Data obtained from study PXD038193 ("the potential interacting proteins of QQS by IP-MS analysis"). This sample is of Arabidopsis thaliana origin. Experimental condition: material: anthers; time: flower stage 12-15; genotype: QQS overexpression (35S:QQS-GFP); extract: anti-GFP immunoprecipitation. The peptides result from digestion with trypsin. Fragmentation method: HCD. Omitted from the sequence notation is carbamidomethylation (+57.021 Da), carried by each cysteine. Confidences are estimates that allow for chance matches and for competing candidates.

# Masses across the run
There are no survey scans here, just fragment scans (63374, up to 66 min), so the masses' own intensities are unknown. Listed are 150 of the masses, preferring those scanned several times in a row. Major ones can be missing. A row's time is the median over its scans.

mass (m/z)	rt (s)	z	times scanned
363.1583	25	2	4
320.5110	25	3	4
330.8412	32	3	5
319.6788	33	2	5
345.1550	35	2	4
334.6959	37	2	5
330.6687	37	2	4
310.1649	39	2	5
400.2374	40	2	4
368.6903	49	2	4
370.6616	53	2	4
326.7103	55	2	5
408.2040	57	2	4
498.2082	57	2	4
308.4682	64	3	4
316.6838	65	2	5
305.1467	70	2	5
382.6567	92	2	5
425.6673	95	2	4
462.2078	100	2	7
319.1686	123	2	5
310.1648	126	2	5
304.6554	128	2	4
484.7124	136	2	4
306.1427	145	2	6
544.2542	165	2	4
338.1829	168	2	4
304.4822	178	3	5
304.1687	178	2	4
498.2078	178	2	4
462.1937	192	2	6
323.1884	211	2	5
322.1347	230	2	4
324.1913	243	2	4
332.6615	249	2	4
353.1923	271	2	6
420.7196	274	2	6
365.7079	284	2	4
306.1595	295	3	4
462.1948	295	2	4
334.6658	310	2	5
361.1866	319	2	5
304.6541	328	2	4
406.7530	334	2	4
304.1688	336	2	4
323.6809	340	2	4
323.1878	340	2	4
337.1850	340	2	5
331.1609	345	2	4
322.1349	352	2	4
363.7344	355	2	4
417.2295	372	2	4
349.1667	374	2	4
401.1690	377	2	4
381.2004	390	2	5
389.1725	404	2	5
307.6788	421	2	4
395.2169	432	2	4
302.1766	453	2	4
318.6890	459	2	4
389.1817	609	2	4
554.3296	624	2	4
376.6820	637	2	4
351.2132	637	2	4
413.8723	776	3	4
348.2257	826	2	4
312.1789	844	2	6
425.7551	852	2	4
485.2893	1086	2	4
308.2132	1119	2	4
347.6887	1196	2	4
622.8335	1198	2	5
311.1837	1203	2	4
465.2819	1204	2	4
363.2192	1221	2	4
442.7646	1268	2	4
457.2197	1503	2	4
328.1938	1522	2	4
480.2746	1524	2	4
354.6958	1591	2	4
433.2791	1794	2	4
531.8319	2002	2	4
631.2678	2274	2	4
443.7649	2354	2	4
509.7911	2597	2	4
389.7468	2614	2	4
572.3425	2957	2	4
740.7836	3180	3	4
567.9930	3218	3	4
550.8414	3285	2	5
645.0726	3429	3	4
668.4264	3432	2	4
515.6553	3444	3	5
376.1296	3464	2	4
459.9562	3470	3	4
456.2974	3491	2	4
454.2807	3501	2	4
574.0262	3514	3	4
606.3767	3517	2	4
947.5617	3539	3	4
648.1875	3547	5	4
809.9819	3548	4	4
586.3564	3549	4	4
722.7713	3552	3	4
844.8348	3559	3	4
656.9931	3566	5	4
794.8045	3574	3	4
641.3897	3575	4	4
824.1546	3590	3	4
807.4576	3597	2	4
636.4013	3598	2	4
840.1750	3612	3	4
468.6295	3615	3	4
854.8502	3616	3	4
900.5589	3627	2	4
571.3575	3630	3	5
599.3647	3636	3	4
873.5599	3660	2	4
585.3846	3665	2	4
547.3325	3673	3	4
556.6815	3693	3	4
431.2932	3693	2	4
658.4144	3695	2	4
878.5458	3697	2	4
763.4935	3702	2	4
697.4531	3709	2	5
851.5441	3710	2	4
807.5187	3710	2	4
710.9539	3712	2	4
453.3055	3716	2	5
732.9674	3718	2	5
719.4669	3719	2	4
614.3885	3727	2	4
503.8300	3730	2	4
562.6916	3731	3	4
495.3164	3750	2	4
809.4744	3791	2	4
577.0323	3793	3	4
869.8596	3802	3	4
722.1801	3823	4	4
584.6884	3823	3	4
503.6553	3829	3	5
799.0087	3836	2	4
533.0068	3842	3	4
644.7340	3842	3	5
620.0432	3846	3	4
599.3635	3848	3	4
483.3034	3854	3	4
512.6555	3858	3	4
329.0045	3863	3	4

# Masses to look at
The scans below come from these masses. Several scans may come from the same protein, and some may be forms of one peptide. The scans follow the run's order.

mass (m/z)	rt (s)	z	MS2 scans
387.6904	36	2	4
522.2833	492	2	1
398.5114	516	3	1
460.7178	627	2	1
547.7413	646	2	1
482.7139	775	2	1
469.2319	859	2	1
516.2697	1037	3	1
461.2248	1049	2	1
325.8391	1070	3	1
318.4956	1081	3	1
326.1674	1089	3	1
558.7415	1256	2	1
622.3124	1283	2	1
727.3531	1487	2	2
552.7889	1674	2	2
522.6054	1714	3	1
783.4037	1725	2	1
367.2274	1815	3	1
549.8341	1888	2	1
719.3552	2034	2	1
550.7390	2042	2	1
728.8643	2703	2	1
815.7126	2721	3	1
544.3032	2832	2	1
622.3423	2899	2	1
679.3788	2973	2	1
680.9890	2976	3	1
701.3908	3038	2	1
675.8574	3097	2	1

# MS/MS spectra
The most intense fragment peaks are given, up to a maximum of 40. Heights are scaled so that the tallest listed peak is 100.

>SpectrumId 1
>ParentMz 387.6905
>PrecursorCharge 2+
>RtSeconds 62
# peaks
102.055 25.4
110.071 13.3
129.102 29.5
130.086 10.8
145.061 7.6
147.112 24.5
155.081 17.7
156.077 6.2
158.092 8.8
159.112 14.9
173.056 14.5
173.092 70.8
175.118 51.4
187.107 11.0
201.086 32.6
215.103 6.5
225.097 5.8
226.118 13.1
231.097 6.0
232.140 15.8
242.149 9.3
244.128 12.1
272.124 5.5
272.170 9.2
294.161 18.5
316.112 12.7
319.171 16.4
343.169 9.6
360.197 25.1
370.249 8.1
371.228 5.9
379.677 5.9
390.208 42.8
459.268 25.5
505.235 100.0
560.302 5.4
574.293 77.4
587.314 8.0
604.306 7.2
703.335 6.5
Matches:
1) AEDVQGR, 99%
Fragment ions:
574.293,y5
173.092,a2
175.118,y1
201.086,b2
459.268,y4
102.055,imm(E)
360.197,y3
232.140,y2
316.112,b3
187.107,int DV-CO
343.169,y3-NH3
158.092,y1-NH3
703.335,y6
215.103,int DV

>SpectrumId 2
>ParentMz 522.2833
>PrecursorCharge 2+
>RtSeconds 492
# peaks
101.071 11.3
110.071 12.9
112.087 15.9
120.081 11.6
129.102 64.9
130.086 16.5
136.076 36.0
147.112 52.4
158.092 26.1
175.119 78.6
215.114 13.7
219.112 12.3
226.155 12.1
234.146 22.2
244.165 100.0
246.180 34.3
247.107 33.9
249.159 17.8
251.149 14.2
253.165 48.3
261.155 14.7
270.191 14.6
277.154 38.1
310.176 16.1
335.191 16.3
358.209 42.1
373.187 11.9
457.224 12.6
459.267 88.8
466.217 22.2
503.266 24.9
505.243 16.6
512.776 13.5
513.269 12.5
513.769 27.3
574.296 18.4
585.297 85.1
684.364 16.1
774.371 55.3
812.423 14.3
Against scan 1, the neutral mass is about 269.19 Da heavier. Shared peaks include that scan's y1, y4 and y5. Moved by the same mass: scan 1's b3 to 585.297 (b5 here).
Matches:
1) LRAEDVQGR, 99%
Fragment ions:
459.267,y4
585.297,b5
175.119,y1
774.371,y7
253.165,b2-NH3
513.769,p-NH3(2+)
158.092,y1-NH3
574.296,y5
684.364,b6
112.087,imm(R-NH3)
270.191,b2
812.423,b7
215.114,y2-NH3
457.224,y8-NH3(2+)
101.071,imm(Q)

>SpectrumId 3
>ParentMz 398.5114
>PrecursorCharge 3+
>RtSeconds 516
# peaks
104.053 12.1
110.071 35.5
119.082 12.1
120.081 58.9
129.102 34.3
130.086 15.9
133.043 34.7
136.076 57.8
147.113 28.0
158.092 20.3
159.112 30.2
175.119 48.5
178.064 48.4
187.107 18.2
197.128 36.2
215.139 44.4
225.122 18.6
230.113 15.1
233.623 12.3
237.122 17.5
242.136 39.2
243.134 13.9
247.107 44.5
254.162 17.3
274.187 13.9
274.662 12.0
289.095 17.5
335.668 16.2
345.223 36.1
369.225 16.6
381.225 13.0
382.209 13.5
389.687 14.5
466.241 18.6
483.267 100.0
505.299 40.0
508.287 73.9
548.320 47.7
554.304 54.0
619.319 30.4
Matches:
1) TCCSHPLYR, 40%
2) something unlisted, 60%
Fragment ions:
136.076,imm(Y)
175.119,y1
548.320,y4
110.071,imm(H)
133.043,imm(C(cam))
158.092,y1-NH3
274.662,y4(2+)

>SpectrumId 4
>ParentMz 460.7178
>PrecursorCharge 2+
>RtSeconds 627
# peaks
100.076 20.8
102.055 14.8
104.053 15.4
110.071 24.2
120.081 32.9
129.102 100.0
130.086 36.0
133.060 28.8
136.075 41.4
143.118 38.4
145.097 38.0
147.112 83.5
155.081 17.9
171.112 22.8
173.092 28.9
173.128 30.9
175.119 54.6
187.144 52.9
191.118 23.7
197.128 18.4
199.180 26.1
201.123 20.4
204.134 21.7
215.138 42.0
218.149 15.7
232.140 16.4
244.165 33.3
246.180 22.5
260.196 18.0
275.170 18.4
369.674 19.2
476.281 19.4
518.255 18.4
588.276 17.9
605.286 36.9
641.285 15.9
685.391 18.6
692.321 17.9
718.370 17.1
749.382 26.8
Matches:
1) SDLSVEDR, 80%
2) something unlisted, 20%
Fragment ions:
175.119,y1
605.286,y5
518.255,y4
718.370,y6
102.055,imm(E)

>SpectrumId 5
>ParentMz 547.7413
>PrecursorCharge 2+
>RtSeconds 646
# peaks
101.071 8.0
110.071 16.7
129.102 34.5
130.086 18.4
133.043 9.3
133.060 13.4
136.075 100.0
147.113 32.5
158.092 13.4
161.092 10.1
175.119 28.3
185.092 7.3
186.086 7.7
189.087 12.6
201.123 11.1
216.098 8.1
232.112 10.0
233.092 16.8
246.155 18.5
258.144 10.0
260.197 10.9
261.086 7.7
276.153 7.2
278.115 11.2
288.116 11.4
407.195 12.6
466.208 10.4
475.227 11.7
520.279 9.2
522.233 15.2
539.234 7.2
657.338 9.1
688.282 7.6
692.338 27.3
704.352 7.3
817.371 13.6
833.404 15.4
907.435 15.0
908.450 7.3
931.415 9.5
Matches:
1) YNCHLMEK, 99%
Fragment ions:
136.075,imm(Y)
129.102,y1-H2O
147.113,y1
130.086,y1-NH3
110.071,imm(H)
817.371,y6
407.195,y3
278.115,b2
466.208,y7(2+)
258.144,y2-H2O
931.415,y7
133.043,imm(C(cam))
520.279,y4
657.338,y5
261.086,b2-NH3
688.282,b5
539.234,p-NH3(2+)
276.153,y2

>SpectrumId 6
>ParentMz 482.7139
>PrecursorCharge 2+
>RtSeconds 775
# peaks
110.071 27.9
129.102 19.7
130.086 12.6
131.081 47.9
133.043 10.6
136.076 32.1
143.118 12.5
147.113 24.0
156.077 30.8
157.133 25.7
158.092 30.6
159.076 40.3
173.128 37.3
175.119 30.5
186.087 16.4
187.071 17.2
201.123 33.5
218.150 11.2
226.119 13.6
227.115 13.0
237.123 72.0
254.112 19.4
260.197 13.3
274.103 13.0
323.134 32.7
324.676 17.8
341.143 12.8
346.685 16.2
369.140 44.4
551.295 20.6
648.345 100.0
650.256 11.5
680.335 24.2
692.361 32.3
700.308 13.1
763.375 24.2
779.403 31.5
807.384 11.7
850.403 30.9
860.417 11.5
Matches:
1) TYCAEIAH, 50%
2) something unlisted, 50%
Fragment ions:
237.123,a2
136.076,imm(Y)
156.077,y1
110.071,imm(H)
226.119,y4-H2O(2+)
700.308,y6
227.115,y2
133.043,imm(C(cam))

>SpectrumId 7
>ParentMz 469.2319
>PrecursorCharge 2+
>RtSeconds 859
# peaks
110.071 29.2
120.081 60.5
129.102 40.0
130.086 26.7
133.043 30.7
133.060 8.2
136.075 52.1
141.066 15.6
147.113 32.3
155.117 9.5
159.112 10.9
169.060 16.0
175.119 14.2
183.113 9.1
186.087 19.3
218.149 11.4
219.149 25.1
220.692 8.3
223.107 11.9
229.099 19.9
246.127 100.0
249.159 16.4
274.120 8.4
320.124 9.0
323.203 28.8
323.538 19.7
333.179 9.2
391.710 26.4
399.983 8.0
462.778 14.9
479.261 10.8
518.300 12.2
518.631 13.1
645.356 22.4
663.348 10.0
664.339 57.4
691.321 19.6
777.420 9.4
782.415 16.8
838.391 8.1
Matches: no peptide assigned

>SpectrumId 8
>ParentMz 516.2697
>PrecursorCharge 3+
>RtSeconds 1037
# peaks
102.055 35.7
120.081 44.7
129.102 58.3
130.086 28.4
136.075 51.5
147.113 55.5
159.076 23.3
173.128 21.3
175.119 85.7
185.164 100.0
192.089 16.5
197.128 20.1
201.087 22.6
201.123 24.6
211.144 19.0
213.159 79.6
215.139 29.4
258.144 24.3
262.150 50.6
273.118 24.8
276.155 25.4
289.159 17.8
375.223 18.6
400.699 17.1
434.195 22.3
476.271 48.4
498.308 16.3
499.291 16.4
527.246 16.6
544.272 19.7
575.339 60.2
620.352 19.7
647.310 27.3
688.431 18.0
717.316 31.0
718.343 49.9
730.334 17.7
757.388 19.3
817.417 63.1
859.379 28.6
Matches:
1) KTDAQADEIVTVEK, 99%
Fragment ions:
575.339,y5
129.102,y1-H2O
147.113,y1
476.271,y4
102.055,imm(E)
859.379,b8
130.086,y1-NH3
276.155,y2
258.144,y2-H2O
544.272,b5
375.223,y3
730.334,b7
527.246,b5-NH3

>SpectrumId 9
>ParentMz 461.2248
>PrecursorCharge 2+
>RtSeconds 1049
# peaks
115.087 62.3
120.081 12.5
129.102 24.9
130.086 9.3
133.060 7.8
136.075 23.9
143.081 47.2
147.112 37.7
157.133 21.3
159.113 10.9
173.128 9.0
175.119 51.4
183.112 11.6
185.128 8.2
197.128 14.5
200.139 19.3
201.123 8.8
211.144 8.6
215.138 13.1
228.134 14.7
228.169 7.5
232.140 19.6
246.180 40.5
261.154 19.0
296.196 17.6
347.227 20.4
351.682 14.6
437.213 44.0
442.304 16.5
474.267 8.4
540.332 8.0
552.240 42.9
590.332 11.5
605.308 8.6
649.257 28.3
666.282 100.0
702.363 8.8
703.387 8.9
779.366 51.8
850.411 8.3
Matches:
1) AALNDFDR, 99%
Fragment ions:
666.282,y5
115.087,a2
779.366,y6
175.119,y1
143.081,b2
437.213,y3
552.240,y4
649.257,y5-NH3
157.133,int AL-CO
200.139,int LN-CO
228.134,int LN
120.081,imm(F)
850.411,y7
185.128,int AL
228.169,a3

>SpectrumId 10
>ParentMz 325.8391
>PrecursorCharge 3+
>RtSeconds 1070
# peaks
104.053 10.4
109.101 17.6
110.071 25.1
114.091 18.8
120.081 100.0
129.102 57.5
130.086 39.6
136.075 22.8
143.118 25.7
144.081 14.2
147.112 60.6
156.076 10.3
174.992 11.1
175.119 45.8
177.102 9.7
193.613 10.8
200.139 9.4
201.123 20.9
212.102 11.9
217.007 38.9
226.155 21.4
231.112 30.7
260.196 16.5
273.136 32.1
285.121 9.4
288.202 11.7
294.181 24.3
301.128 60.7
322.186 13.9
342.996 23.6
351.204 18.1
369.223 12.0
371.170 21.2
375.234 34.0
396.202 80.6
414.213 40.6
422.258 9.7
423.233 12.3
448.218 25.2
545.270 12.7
Matches:
1) HYLPNGFK, 99%
Fragment ions:
120.081,imm(F)
396.202,b3-H2O
301.128,b2
147.112,y1
129.102,y1-H2O
414.213,b3
130.086,y1-NH3
273.136,a2
448.218,y4-NH3
110.071,imm(H)
294.181,y2
136.075,imm(Y)
351.204,y3
545.270,y5-NH3
212.102,int PN

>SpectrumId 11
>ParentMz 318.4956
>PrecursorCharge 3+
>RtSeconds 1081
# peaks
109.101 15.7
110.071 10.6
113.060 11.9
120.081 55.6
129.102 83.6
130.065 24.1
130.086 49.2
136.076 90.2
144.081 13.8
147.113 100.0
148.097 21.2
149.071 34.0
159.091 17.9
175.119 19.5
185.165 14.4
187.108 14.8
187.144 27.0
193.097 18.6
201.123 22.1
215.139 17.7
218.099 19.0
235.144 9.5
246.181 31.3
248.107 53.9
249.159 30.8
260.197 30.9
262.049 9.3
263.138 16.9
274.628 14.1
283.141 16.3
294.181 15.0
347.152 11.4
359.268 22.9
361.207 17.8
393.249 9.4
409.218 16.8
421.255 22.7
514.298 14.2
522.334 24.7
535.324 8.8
Matches:
1) KDWYDVK, 95%
Fragment ions:
147.113,y1
136.076,imm(Y)
129.102,y1-H2O
130.086,y1-NH3
246.181,y2
159.091,imm(W)
361.207,y3

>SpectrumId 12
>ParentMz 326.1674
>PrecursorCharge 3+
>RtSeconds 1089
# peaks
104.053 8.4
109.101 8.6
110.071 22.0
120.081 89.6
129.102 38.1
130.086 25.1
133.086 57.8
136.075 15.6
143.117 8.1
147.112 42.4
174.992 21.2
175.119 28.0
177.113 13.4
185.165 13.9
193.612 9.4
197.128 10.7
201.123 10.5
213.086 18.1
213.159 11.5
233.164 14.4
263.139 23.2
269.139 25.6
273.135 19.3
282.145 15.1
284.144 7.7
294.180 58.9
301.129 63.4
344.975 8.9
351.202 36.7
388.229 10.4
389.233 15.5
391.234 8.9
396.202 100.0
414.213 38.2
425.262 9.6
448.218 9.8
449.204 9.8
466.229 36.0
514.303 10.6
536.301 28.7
Compared with scan 10, the neutral mass is about 0.98 Da heavier. The peaks in common include that scan's b2, b3, y1, y2 and y3.
Matches:
1) HYLPN[Deamidated]GFK, 99%
Fragment ions:
396.202,b3-H2O
120.081,imm(F)
301.129,b2
294.180,y2
147.112,y1
414.213,b3
129.102,y1-H2O
351.202,y3
466.229,y4
130.086,y1-NH3
110.071,imm(H)
273.135,a2
213.086,int PN[Deamidated]
136.075,imm(Y)
282.145,y5(2+)
449.204,y4-NH3
448.218,y4-H2O

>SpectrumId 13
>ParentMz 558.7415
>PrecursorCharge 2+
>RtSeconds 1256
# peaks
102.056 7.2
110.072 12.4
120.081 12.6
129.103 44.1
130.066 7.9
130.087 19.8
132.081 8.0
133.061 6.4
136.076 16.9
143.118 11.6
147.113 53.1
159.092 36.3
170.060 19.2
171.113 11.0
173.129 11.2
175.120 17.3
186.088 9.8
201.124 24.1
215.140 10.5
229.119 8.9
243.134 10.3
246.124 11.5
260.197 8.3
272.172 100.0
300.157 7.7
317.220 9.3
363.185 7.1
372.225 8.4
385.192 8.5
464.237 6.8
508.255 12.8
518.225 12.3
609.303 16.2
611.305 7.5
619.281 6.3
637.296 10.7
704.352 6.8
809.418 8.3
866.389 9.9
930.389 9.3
Matches:
1) WGM[Oxidation]DFTTDK, 90%
Fragment ions:
147.113,y1
129.103,y1-H2O
159.092,imm(W)
130.087,y1-NH3
120.081,imm(F)
866.389,y8-CH4SO
930.389,y8
611.305,y5
363.185,y3
464.237,y4

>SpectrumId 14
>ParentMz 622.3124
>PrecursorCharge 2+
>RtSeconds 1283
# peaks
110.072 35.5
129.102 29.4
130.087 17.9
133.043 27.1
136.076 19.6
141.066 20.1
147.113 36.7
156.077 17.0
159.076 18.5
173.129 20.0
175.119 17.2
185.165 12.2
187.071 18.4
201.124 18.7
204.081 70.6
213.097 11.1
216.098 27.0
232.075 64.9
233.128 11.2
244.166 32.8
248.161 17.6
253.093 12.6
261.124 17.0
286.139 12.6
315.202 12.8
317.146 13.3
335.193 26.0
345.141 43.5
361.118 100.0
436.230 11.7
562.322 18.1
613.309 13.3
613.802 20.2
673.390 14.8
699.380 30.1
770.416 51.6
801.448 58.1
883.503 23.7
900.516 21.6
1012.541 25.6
Matches:
1) CAEIAHNISTK, 99%
Fragment ions:
361.118,b3
204.081,a2
232.075,b2
770.416,y7
147.113,y1
110.072,imm(H)
699.380,y6
129.102,y1-H2O
133.043,a1
335.193,y3
1012.541,y9
883.503,y8
613.802,p-NH3(2+)
173.129,int IS-CO
201.124,int IS
562.322,y5
130.087,y1-NH3
248.161,y2
613.309,p-H2O(2+)
436.230,int IAHN

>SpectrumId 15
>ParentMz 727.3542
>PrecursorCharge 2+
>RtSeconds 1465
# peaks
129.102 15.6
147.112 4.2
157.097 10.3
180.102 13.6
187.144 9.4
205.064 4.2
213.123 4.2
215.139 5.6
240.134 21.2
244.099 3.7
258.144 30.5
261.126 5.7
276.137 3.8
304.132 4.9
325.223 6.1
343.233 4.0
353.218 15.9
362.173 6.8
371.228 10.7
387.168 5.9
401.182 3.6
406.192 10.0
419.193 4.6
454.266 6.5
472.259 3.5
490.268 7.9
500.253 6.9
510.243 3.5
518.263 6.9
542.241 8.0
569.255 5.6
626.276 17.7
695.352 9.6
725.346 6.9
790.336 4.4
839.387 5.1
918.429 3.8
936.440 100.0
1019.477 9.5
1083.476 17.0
Matches:
1) GVTLM[Oxidation]PNVGYGSDK, 99%
Fragment ions:
936.440,y9
258.144,b3
240.134,b3-H2O
626.276,y6
1083.476,y10
353.218,b4-H2O
129.102,a2
371.228,b4
157.097,b2
406.192,y4
695.352,p-CH4SO(2+)
1019.477,y10-CH4SO
187.144,int TL-CO
542.241,y10(2+)
490.268,a5
725.346,y7
500.253,b5-H2O
518.263,b5
362.173,int TLM[Oxidation]
454.266,b5-CH4SO
261.126,int LM[Oxidation]
569.255,y5
215.139,int TL
839.387,y8
147.112,y1
343.233,a4
918.429,y9-H2O
510.243,y10-CH4SO(2+)

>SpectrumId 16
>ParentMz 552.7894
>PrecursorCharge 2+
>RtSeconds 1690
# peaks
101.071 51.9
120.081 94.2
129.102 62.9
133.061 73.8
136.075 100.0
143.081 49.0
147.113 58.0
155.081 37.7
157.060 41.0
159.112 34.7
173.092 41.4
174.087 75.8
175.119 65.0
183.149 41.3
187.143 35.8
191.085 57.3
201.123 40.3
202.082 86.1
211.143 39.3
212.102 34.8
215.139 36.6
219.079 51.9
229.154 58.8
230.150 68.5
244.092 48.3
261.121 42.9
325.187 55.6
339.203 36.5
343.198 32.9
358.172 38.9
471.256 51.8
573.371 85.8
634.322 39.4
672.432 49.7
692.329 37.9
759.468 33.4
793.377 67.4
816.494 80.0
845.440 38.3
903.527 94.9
Matches:
1) ATQGIYPLQN, 98%
Fragment ions:
136.075,imm(Y)
133.061,y1
101.071,imm(Q)
471.256,b5
244.092,y2-NH3
261.121,y2
173.092,b2
634.322,b6
358.172,b4
155.081,b2-H2O
339.203,int PLQ

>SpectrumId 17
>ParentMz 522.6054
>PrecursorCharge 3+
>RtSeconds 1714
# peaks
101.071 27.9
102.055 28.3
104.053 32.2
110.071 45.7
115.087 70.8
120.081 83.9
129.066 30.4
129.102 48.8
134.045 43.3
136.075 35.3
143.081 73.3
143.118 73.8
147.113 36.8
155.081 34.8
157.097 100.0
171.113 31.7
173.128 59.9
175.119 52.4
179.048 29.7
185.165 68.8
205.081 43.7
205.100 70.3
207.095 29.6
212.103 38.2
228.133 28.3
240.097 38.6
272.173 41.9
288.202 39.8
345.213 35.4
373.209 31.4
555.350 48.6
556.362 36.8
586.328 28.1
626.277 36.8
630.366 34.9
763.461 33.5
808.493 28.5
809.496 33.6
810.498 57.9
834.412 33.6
Against scan 15, this peptide measures about 112.10 Da heavier. Recurring here: that scan's y1 and y6. Shifted by that mass: that scan's b5 to 630.366 (b6 here).
Matches:
1) KGVTLMPNVGYGSDK, 60%
2) something unlisted, 40%
Fragment ions:
129.102,y1-H2O
626.277,y6
147.113,y1
136.075,imm(Y)
630.366,b6
104.053,imm(M)

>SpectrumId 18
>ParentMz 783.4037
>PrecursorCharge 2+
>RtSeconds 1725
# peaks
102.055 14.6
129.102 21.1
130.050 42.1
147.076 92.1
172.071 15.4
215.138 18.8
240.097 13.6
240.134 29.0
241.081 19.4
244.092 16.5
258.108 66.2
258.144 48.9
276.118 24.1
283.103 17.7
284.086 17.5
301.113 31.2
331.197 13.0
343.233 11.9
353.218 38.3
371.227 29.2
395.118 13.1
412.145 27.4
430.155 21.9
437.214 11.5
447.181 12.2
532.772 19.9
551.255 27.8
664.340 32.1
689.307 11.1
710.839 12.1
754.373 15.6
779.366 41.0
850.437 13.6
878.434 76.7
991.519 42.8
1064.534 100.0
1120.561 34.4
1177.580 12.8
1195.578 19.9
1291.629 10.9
Relative to scan 15, this peptide measures about 112.10 Da heavier. The peaks in common include scan 15's b3 and b4. Moved by the same mass: that scan's y10 to 1195.578 (y11 here).
Matches:
1) GVTLMPNVGYGSDKK, 90%
Fragment ions:
1064.534,y10
258.144,b3
353.218,b4-H2O
371.227,b4
240.134,b3-H2O
129.102,a2
1195.578,y11
532.772,y10(2+)
754.373,y7
343.233,a4
1291.629,y12-NH3

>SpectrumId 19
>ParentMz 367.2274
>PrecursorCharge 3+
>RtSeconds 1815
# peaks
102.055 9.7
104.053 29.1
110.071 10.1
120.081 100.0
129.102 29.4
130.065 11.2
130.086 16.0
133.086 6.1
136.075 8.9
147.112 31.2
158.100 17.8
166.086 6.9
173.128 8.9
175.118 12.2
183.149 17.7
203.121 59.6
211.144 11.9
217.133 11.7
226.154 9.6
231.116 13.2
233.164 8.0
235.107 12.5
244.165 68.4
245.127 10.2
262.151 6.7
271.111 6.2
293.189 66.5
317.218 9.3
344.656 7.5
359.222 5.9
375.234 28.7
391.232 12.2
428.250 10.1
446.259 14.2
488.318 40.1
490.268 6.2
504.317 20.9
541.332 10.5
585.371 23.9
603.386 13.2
Matches:
1) KVLEALEGLK, 90%
Fragment ions:
147.112,y1
129.102,y1-H2O
130.086,y1-NH3
446.259,y4
211.144,b2-NH3
541.332,b5
428.250,y4-H2O
102.055,imm(E)
317.218,y3

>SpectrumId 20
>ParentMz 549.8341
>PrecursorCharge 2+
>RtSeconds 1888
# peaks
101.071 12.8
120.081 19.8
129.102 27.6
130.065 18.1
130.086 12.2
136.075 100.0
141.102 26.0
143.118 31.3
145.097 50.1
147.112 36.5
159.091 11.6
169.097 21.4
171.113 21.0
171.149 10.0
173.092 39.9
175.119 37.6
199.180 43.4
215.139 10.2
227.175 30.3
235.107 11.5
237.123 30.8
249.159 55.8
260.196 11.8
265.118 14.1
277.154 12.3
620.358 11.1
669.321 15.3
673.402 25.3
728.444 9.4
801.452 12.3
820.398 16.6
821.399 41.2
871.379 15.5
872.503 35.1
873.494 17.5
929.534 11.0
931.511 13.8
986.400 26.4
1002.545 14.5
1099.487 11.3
Matches:
1) ILAQSALNLR, 90%
Fragment ions:
199.180,a2
175.119,y1
872.503,y8
227.175,b2
673.402,y6
101.071,imm(Q)
801.452,y7
Likely also present: TALTYIDSDGNWHR/3 at m/z 550.26, with b2 173.092, y5 669.321, y7 871.379, y8 986.400, y9 1099.487

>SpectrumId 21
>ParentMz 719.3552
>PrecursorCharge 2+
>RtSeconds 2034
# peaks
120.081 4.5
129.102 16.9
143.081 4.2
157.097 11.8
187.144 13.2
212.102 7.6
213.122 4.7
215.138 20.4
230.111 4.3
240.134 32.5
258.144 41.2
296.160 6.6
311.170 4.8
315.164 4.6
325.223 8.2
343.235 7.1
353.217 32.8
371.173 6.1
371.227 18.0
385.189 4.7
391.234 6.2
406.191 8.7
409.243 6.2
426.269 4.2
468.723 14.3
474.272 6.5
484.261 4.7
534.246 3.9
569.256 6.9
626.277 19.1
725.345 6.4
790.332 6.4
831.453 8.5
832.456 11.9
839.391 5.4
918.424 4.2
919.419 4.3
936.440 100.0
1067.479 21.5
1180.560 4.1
Against scan 15, this peptide measures about 16.00 Da lighter. Shared peaks include that scan's b3, b4, y4, y5, y6, y7, y8 and y9. Moved by the same mass, divided by the ion's charge: scan 15's y10 to 1067.479, y10(2+) to 534.246.
Matches:
1) GVTLMPNVGYGSDK, 99%
Fragment ions:
936.440,y9
258.144,b3
353.217,b4-H2O
240.134,b3-H2O
1067.479,y10
215.138,int TL
626.277,y6
371.227,b4
129.102,a2
468.723,y9(2+)
187.144,int TL-CO
157.097,b2
406.191,y4
212.102,int PN
343.235,a4
569.256,y5
725.345,y7
839.391,y8
311.170,int PNV
484.261,b5-H2O
919.419,y9-NH3
918.424,y9-H2O
1180.560,y11
534.246,y10(2+)

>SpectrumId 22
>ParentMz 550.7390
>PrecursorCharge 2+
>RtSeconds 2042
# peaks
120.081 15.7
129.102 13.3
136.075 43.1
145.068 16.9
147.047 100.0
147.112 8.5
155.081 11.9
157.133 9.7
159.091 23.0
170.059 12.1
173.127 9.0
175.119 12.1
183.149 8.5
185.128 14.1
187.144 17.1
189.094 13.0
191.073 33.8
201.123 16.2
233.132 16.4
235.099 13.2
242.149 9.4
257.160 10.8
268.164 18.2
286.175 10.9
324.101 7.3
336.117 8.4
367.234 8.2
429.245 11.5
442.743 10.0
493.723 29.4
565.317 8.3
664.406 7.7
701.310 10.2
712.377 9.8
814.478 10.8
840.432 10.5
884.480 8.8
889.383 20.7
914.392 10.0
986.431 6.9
Matches:
1) WGMDFTTDK, 65%
2) something unlisted, 35%
Fragment ions:
159.091,imm(W)
120.081,imm(F)
129.102,y1-H2O
914.392,y8
147.112,y1

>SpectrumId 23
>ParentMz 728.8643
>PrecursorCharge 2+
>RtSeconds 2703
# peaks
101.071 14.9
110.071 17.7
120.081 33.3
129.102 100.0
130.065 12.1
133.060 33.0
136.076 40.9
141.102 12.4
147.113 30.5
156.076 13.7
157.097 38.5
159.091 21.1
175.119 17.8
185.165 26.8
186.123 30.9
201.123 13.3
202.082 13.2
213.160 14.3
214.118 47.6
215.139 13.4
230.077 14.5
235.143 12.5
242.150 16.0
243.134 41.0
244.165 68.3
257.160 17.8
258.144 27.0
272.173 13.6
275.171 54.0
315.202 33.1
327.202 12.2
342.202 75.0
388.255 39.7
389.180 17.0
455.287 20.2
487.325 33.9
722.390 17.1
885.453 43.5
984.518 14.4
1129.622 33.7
Matches:
1) GVDNSVYYMLAPK, 99%
Fragment ions:
129.102,a2
244.165,y2
885.453,y7
136.076,imm(Y)
157.097,b2
315.202,y3
147.113,y1
722.390,y6
984.518,y8

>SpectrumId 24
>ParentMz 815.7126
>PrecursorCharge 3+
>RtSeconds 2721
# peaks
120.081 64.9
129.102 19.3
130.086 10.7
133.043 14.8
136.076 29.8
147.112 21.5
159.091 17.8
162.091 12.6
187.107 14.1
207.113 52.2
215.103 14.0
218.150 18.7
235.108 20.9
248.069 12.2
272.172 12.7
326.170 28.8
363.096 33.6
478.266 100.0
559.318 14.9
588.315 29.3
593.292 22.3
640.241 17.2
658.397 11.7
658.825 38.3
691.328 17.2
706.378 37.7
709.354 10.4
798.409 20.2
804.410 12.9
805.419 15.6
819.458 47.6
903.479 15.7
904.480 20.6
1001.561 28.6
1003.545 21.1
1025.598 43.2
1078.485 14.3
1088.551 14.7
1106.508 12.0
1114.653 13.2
Matches:
1) FSPEEGHYYDSSNILLDPYAK, 90%
Fragment ions:
478.266,y4
120.081,imm(F)
207.113,a2
819.458,y7
706.378,y6
136.076,imm(Y)
326.170,int LDP
593.292,y5
147.112,y1
235.108,b2
129.102,y1-H2O
218.150,y2
130.086,y1-NH3

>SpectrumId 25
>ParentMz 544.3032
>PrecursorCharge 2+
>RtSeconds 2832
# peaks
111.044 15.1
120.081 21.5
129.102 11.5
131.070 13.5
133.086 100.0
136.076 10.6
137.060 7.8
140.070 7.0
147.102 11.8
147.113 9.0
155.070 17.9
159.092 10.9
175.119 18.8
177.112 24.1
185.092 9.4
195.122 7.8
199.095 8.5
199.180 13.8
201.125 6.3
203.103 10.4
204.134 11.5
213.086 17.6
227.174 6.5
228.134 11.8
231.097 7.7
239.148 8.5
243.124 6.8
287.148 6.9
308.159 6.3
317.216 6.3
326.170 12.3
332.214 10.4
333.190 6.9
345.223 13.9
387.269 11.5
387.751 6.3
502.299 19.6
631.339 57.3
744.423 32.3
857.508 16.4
Matches:
1) ETLIEDLVR, 99%
Fragment ions:
631.339,y5
744.423,y6
502.299,y4
175.119,y1
213.086,b2-H2O
857.508,y7
326.170,b3-H2O
387.269,y3
203.103,a2
231.097,b2

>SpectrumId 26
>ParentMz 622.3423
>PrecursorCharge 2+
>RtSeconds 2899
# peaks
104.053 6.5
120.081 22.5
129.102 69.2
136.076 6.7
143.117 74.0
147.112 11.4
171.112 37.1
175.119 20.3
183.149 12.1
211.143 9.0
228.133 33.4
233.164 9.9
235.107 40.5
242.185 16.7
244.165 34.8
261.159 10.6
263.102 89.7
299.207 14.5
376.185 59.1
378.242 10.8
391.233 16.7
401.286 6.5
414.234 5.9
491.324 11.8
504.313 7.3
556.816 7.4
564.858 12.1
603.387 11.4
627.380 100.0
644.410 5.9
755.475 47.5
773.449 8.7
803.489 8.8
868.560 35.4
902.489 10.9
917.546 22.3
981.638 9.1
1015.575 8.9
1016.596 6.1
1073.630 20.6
Matches:
1) MPLEEALTLAR, 99%
Fragment ions:
627.380,y6-NH3
175.119,y1
902.489,y8
1015.575,y9
773.449,y7
556.816,y10(2+)
104.053,imm(M)
644.410,y6
Likely also present: AVGVNSIVLFPK/2 at m/z 622.38, with y1 147.112, b2 171.112, b3 228.133, y2 244.165, y3 391.233, y4 504.313, y5 603.387, y8 917.546, y10 1073.630

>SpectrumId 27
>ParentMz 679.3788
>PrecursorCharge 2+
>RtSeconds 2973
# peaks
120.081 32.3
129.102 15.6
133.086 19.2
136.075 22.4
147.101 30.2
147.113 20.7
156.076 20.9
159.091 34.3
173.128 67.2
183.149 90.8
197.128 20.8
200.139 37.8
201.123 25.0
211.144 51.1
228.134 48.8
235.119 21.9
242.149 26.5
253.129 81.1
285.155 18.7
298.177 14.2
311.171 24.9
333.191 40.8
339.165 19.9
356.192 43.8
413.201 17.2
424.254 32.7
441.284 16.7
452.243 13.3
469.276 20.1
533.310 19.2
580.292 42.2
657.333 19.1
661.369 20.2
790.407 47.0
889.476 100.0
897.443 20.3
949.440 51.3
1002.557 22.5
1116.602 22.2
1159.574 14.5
Matches:
1) AGLNIVEQSLWK, 99%
Fragment ions:
889.476,y7
790.407,y6
356.192,b4
333.191,y2
159.091,imm(W)
242.149,b3
1002.557,y8
1116.602,y9
147.113,y1
661.369,y5
469.276,b5
339.165,b4-NH3
533.310,y4
285.155,int GLN
441.284,a5
129.102,y1-H2O

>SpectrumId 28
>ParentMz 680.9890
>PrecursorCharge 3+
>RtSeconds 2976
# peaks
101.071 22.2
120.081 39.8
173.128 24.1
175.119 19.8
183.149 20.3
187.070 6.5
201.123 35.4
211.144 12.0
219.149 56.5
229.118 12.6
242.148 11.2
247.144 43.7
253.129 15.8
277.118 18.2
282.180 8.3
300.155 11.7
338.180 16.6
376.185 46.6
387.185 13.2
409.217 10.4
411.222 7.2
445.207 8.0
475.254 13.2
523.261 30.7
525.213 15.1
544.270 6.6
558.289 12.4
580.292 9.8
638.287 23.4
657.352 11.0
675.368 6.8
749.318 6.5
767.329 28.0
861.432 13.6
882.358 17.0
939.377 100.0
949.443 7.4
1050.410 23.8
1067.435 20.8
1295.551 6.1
Matches:
1) VFEVSLADLQGDEDNAYR, 99%
Fragment ions:
939.377,y8
219.149,a2
376.185,b3
247.144,b2
120.081,imm(F)
201.123,int SL
523.261,y4
767.329,y6
173.128,int SL-CO
1050.410,y9-NH3
638.287,y5
101.071,imm(Q)
1067.435,y9
175.119,y1
277.118,int FE
882.358,y7
338.180,y2
525.213,y9-H2O(2+)
861.432,b8
387.185,int SLAD
475.254,b4
229.118,int EV
300.155,int LAD
242.148,int LQ
657.352,b6-H2O
409.217,y3
675.368,b6
544.270,b5-H2O
749.318,y6-H2O
187.070,int AD
1295.551,y11

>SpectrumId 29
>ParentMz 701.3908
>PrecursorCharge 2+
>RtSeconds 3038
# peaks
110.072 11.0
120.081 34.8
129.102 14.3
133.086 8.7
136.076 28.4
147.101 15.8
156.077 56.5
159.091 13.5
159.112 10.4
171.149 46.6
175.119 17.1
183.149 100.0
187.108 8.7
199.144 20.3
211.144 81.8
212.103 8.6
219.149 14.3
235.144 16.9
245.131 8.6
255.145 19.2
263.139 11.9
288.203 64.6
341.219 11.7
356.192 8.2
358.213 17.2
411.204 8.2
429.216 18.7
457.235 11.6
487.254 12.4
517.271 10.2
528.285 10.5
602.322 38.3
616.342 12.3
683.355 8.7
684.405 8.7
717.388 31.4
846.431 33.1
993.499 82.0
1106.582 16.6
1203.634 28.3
Matches:
1) VVPLFETVNDLR, 99%
Fragment ions:
183.149,int PL-CO
993.499,y8
211.144,int PL
288.203,y2
171.149,a2
602.322,y10(2+)
120.081,imm(F)
846.431,y7
717.388,y6
1203.634,y10
199.144,b2
358.213,int PLF
175.119,y1
1106.582,y9
487.254,int PLFE
616.342,y5
517.271,y4

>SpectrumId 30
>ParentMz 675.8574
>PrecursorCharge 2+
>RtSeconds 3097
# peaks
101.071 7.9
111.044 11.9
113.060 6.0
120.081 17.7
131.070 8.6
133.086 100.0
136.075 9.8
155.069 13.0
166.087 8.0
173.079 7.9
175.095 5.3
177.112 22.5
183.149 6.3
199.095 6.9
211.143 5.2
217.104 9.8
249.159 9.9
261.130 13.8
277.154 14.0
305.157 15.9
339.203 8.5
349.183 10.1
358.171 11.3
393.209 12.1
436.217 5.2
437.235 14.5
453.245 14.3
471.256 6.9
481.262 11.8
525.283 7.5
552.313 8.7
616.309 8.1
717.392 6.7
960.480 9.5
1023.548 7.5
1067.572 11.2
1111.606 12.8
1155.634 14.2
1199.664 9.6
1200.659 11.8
Matches:
1) ATQGIYPLQNVF, 85%
2) something unlisted, 15%
Fragment ions:
120.081,imm(F)
453.245,b5-H2O
358.171,b4
136.075,imm(Y)
616.309,b6-H2O
166.087,y1
101.071,imm(Q)
471.256,b5
717.392,y6

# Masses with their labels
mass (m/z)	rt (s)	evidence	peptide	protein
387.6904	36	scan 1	AEDVQGR	RPS3AA (or a close relative)
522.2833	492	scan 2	LRAEDVQGR	RPS3AA (or a close relative)
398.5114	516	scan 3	TCCSHPLYR (only a guess)	IPP1 (or a close relative), if the peptide is right
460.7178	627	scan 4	SDLSVEDR (uncertain)	PPC4, if the peptide is right
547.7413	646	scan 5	YNCHLMEK	IPP1
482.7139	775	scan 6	TYCAEIAH (only a guess)	RPL32B (or a close relative), if the peptide is right
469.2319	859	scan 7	unlabelled	-
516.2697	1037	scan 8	KTDAQADEIVTVEK	RPS20
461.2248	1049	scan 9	AALNDFDR	RPL14A
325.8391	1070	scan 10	HYLPNGFK	RPL32B (or a close relative)
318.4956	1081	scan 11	KDWYDVK	RPS3AA (or a close relative)
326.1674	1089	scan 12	HYLPN[Deamidated]GFK	RPL32B (or a close relative)
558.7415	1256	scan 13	WGM[Oxidation]DFTTDK	RPS3AA (or a close relative)
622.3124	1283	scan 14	CAEIAHNISTK	RPL32B
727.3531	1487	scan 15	GVTLM[Oxidation]PNVGYGSDK	RPL32B (or a close relative)
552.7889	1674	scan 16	ATQGIYPLQN	RPS3AA (or a close relative)
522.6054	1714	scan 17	KGVTLMPNVGYGSDK (uncertain)	RPL32B (or a close relative), if the peptide is right
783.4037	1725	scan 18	GVTLMPNVGYGSDKK	RPL32B (or a close relative)
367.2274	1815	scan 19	KVLEALEGLK	RPS20
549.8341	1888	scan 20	ILAQSALNLR	PPC4
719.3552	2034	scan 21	GVTLMPNVGYGSDK	RPL32B (or a close relative)
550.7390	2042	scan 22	WGMDFTTDK (uncertain)	RPS3AA (or a close relative), if the peptide is right
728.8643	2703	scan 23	GVDNSVYYMLAPK	ISA1
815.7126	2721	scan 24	FSPEEGHYYDSSNILLDPYAK	ISA1
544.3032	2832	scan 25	ETLIEDLVR	PPC4
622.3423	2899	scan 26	MPLEEALTLAR	PPC4
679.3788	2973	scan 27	AGLNIVEQSLWK	PPC4
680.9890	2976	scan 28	VFEVSLADLQGDEDNAYR	RPS3AA
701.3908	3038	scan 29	VVPLFETVNDLR	PPC4
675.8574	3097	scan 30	ATQGIYPLQNVF	RPS3AA (or a close relative)

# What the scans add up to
- Scans 1, 2, 11, 13, 16, 28 and 30: 7 peptides of Small ribosomal subunit protein eS1z (RPS3AA, Q9CAV0). These scans cover residues 27-33, 65-82, 86-94, 101-109 and 200-211 of its 262 residues. 6 of the peptides could also come from a close relative. Scan 22 may belong here too.
- Scans 8 and 19: 2 peptides of Small ribosomal subunit protein bS20c (RPS20, Q9ASV6). These scans cover residues 117-126 and 128-141 of its 202 residues.
- Scans 10, 12, 14, 15, 18 and 21: 4 peptides of Large ribosomal subunit protein eL32y (RPL32B, Q9FHG2). These scans cover residues 49-63, 66-73 and 94-104 of its 133 residues. 3 of the peptides could also come from a close relative. Scans 6 and 17 may belong here too.
- Scans 20, 25, 26, 27 and 29: 5 peptides of Phosphoenolpyruvate carboxylase 4 (PPC4, Q8GVE8). These scans cover residues 49-58, 80-90, 188-196, 220-231 and 650-661 of its 1032 residues. Scan 4 may belong here too.
- Scans 23 and 24: 2 peptides of Isoamylase 1, chloroplastic (ISA1, O04196). These scans cover residues 151-171 and 355-367 of its 783 residues.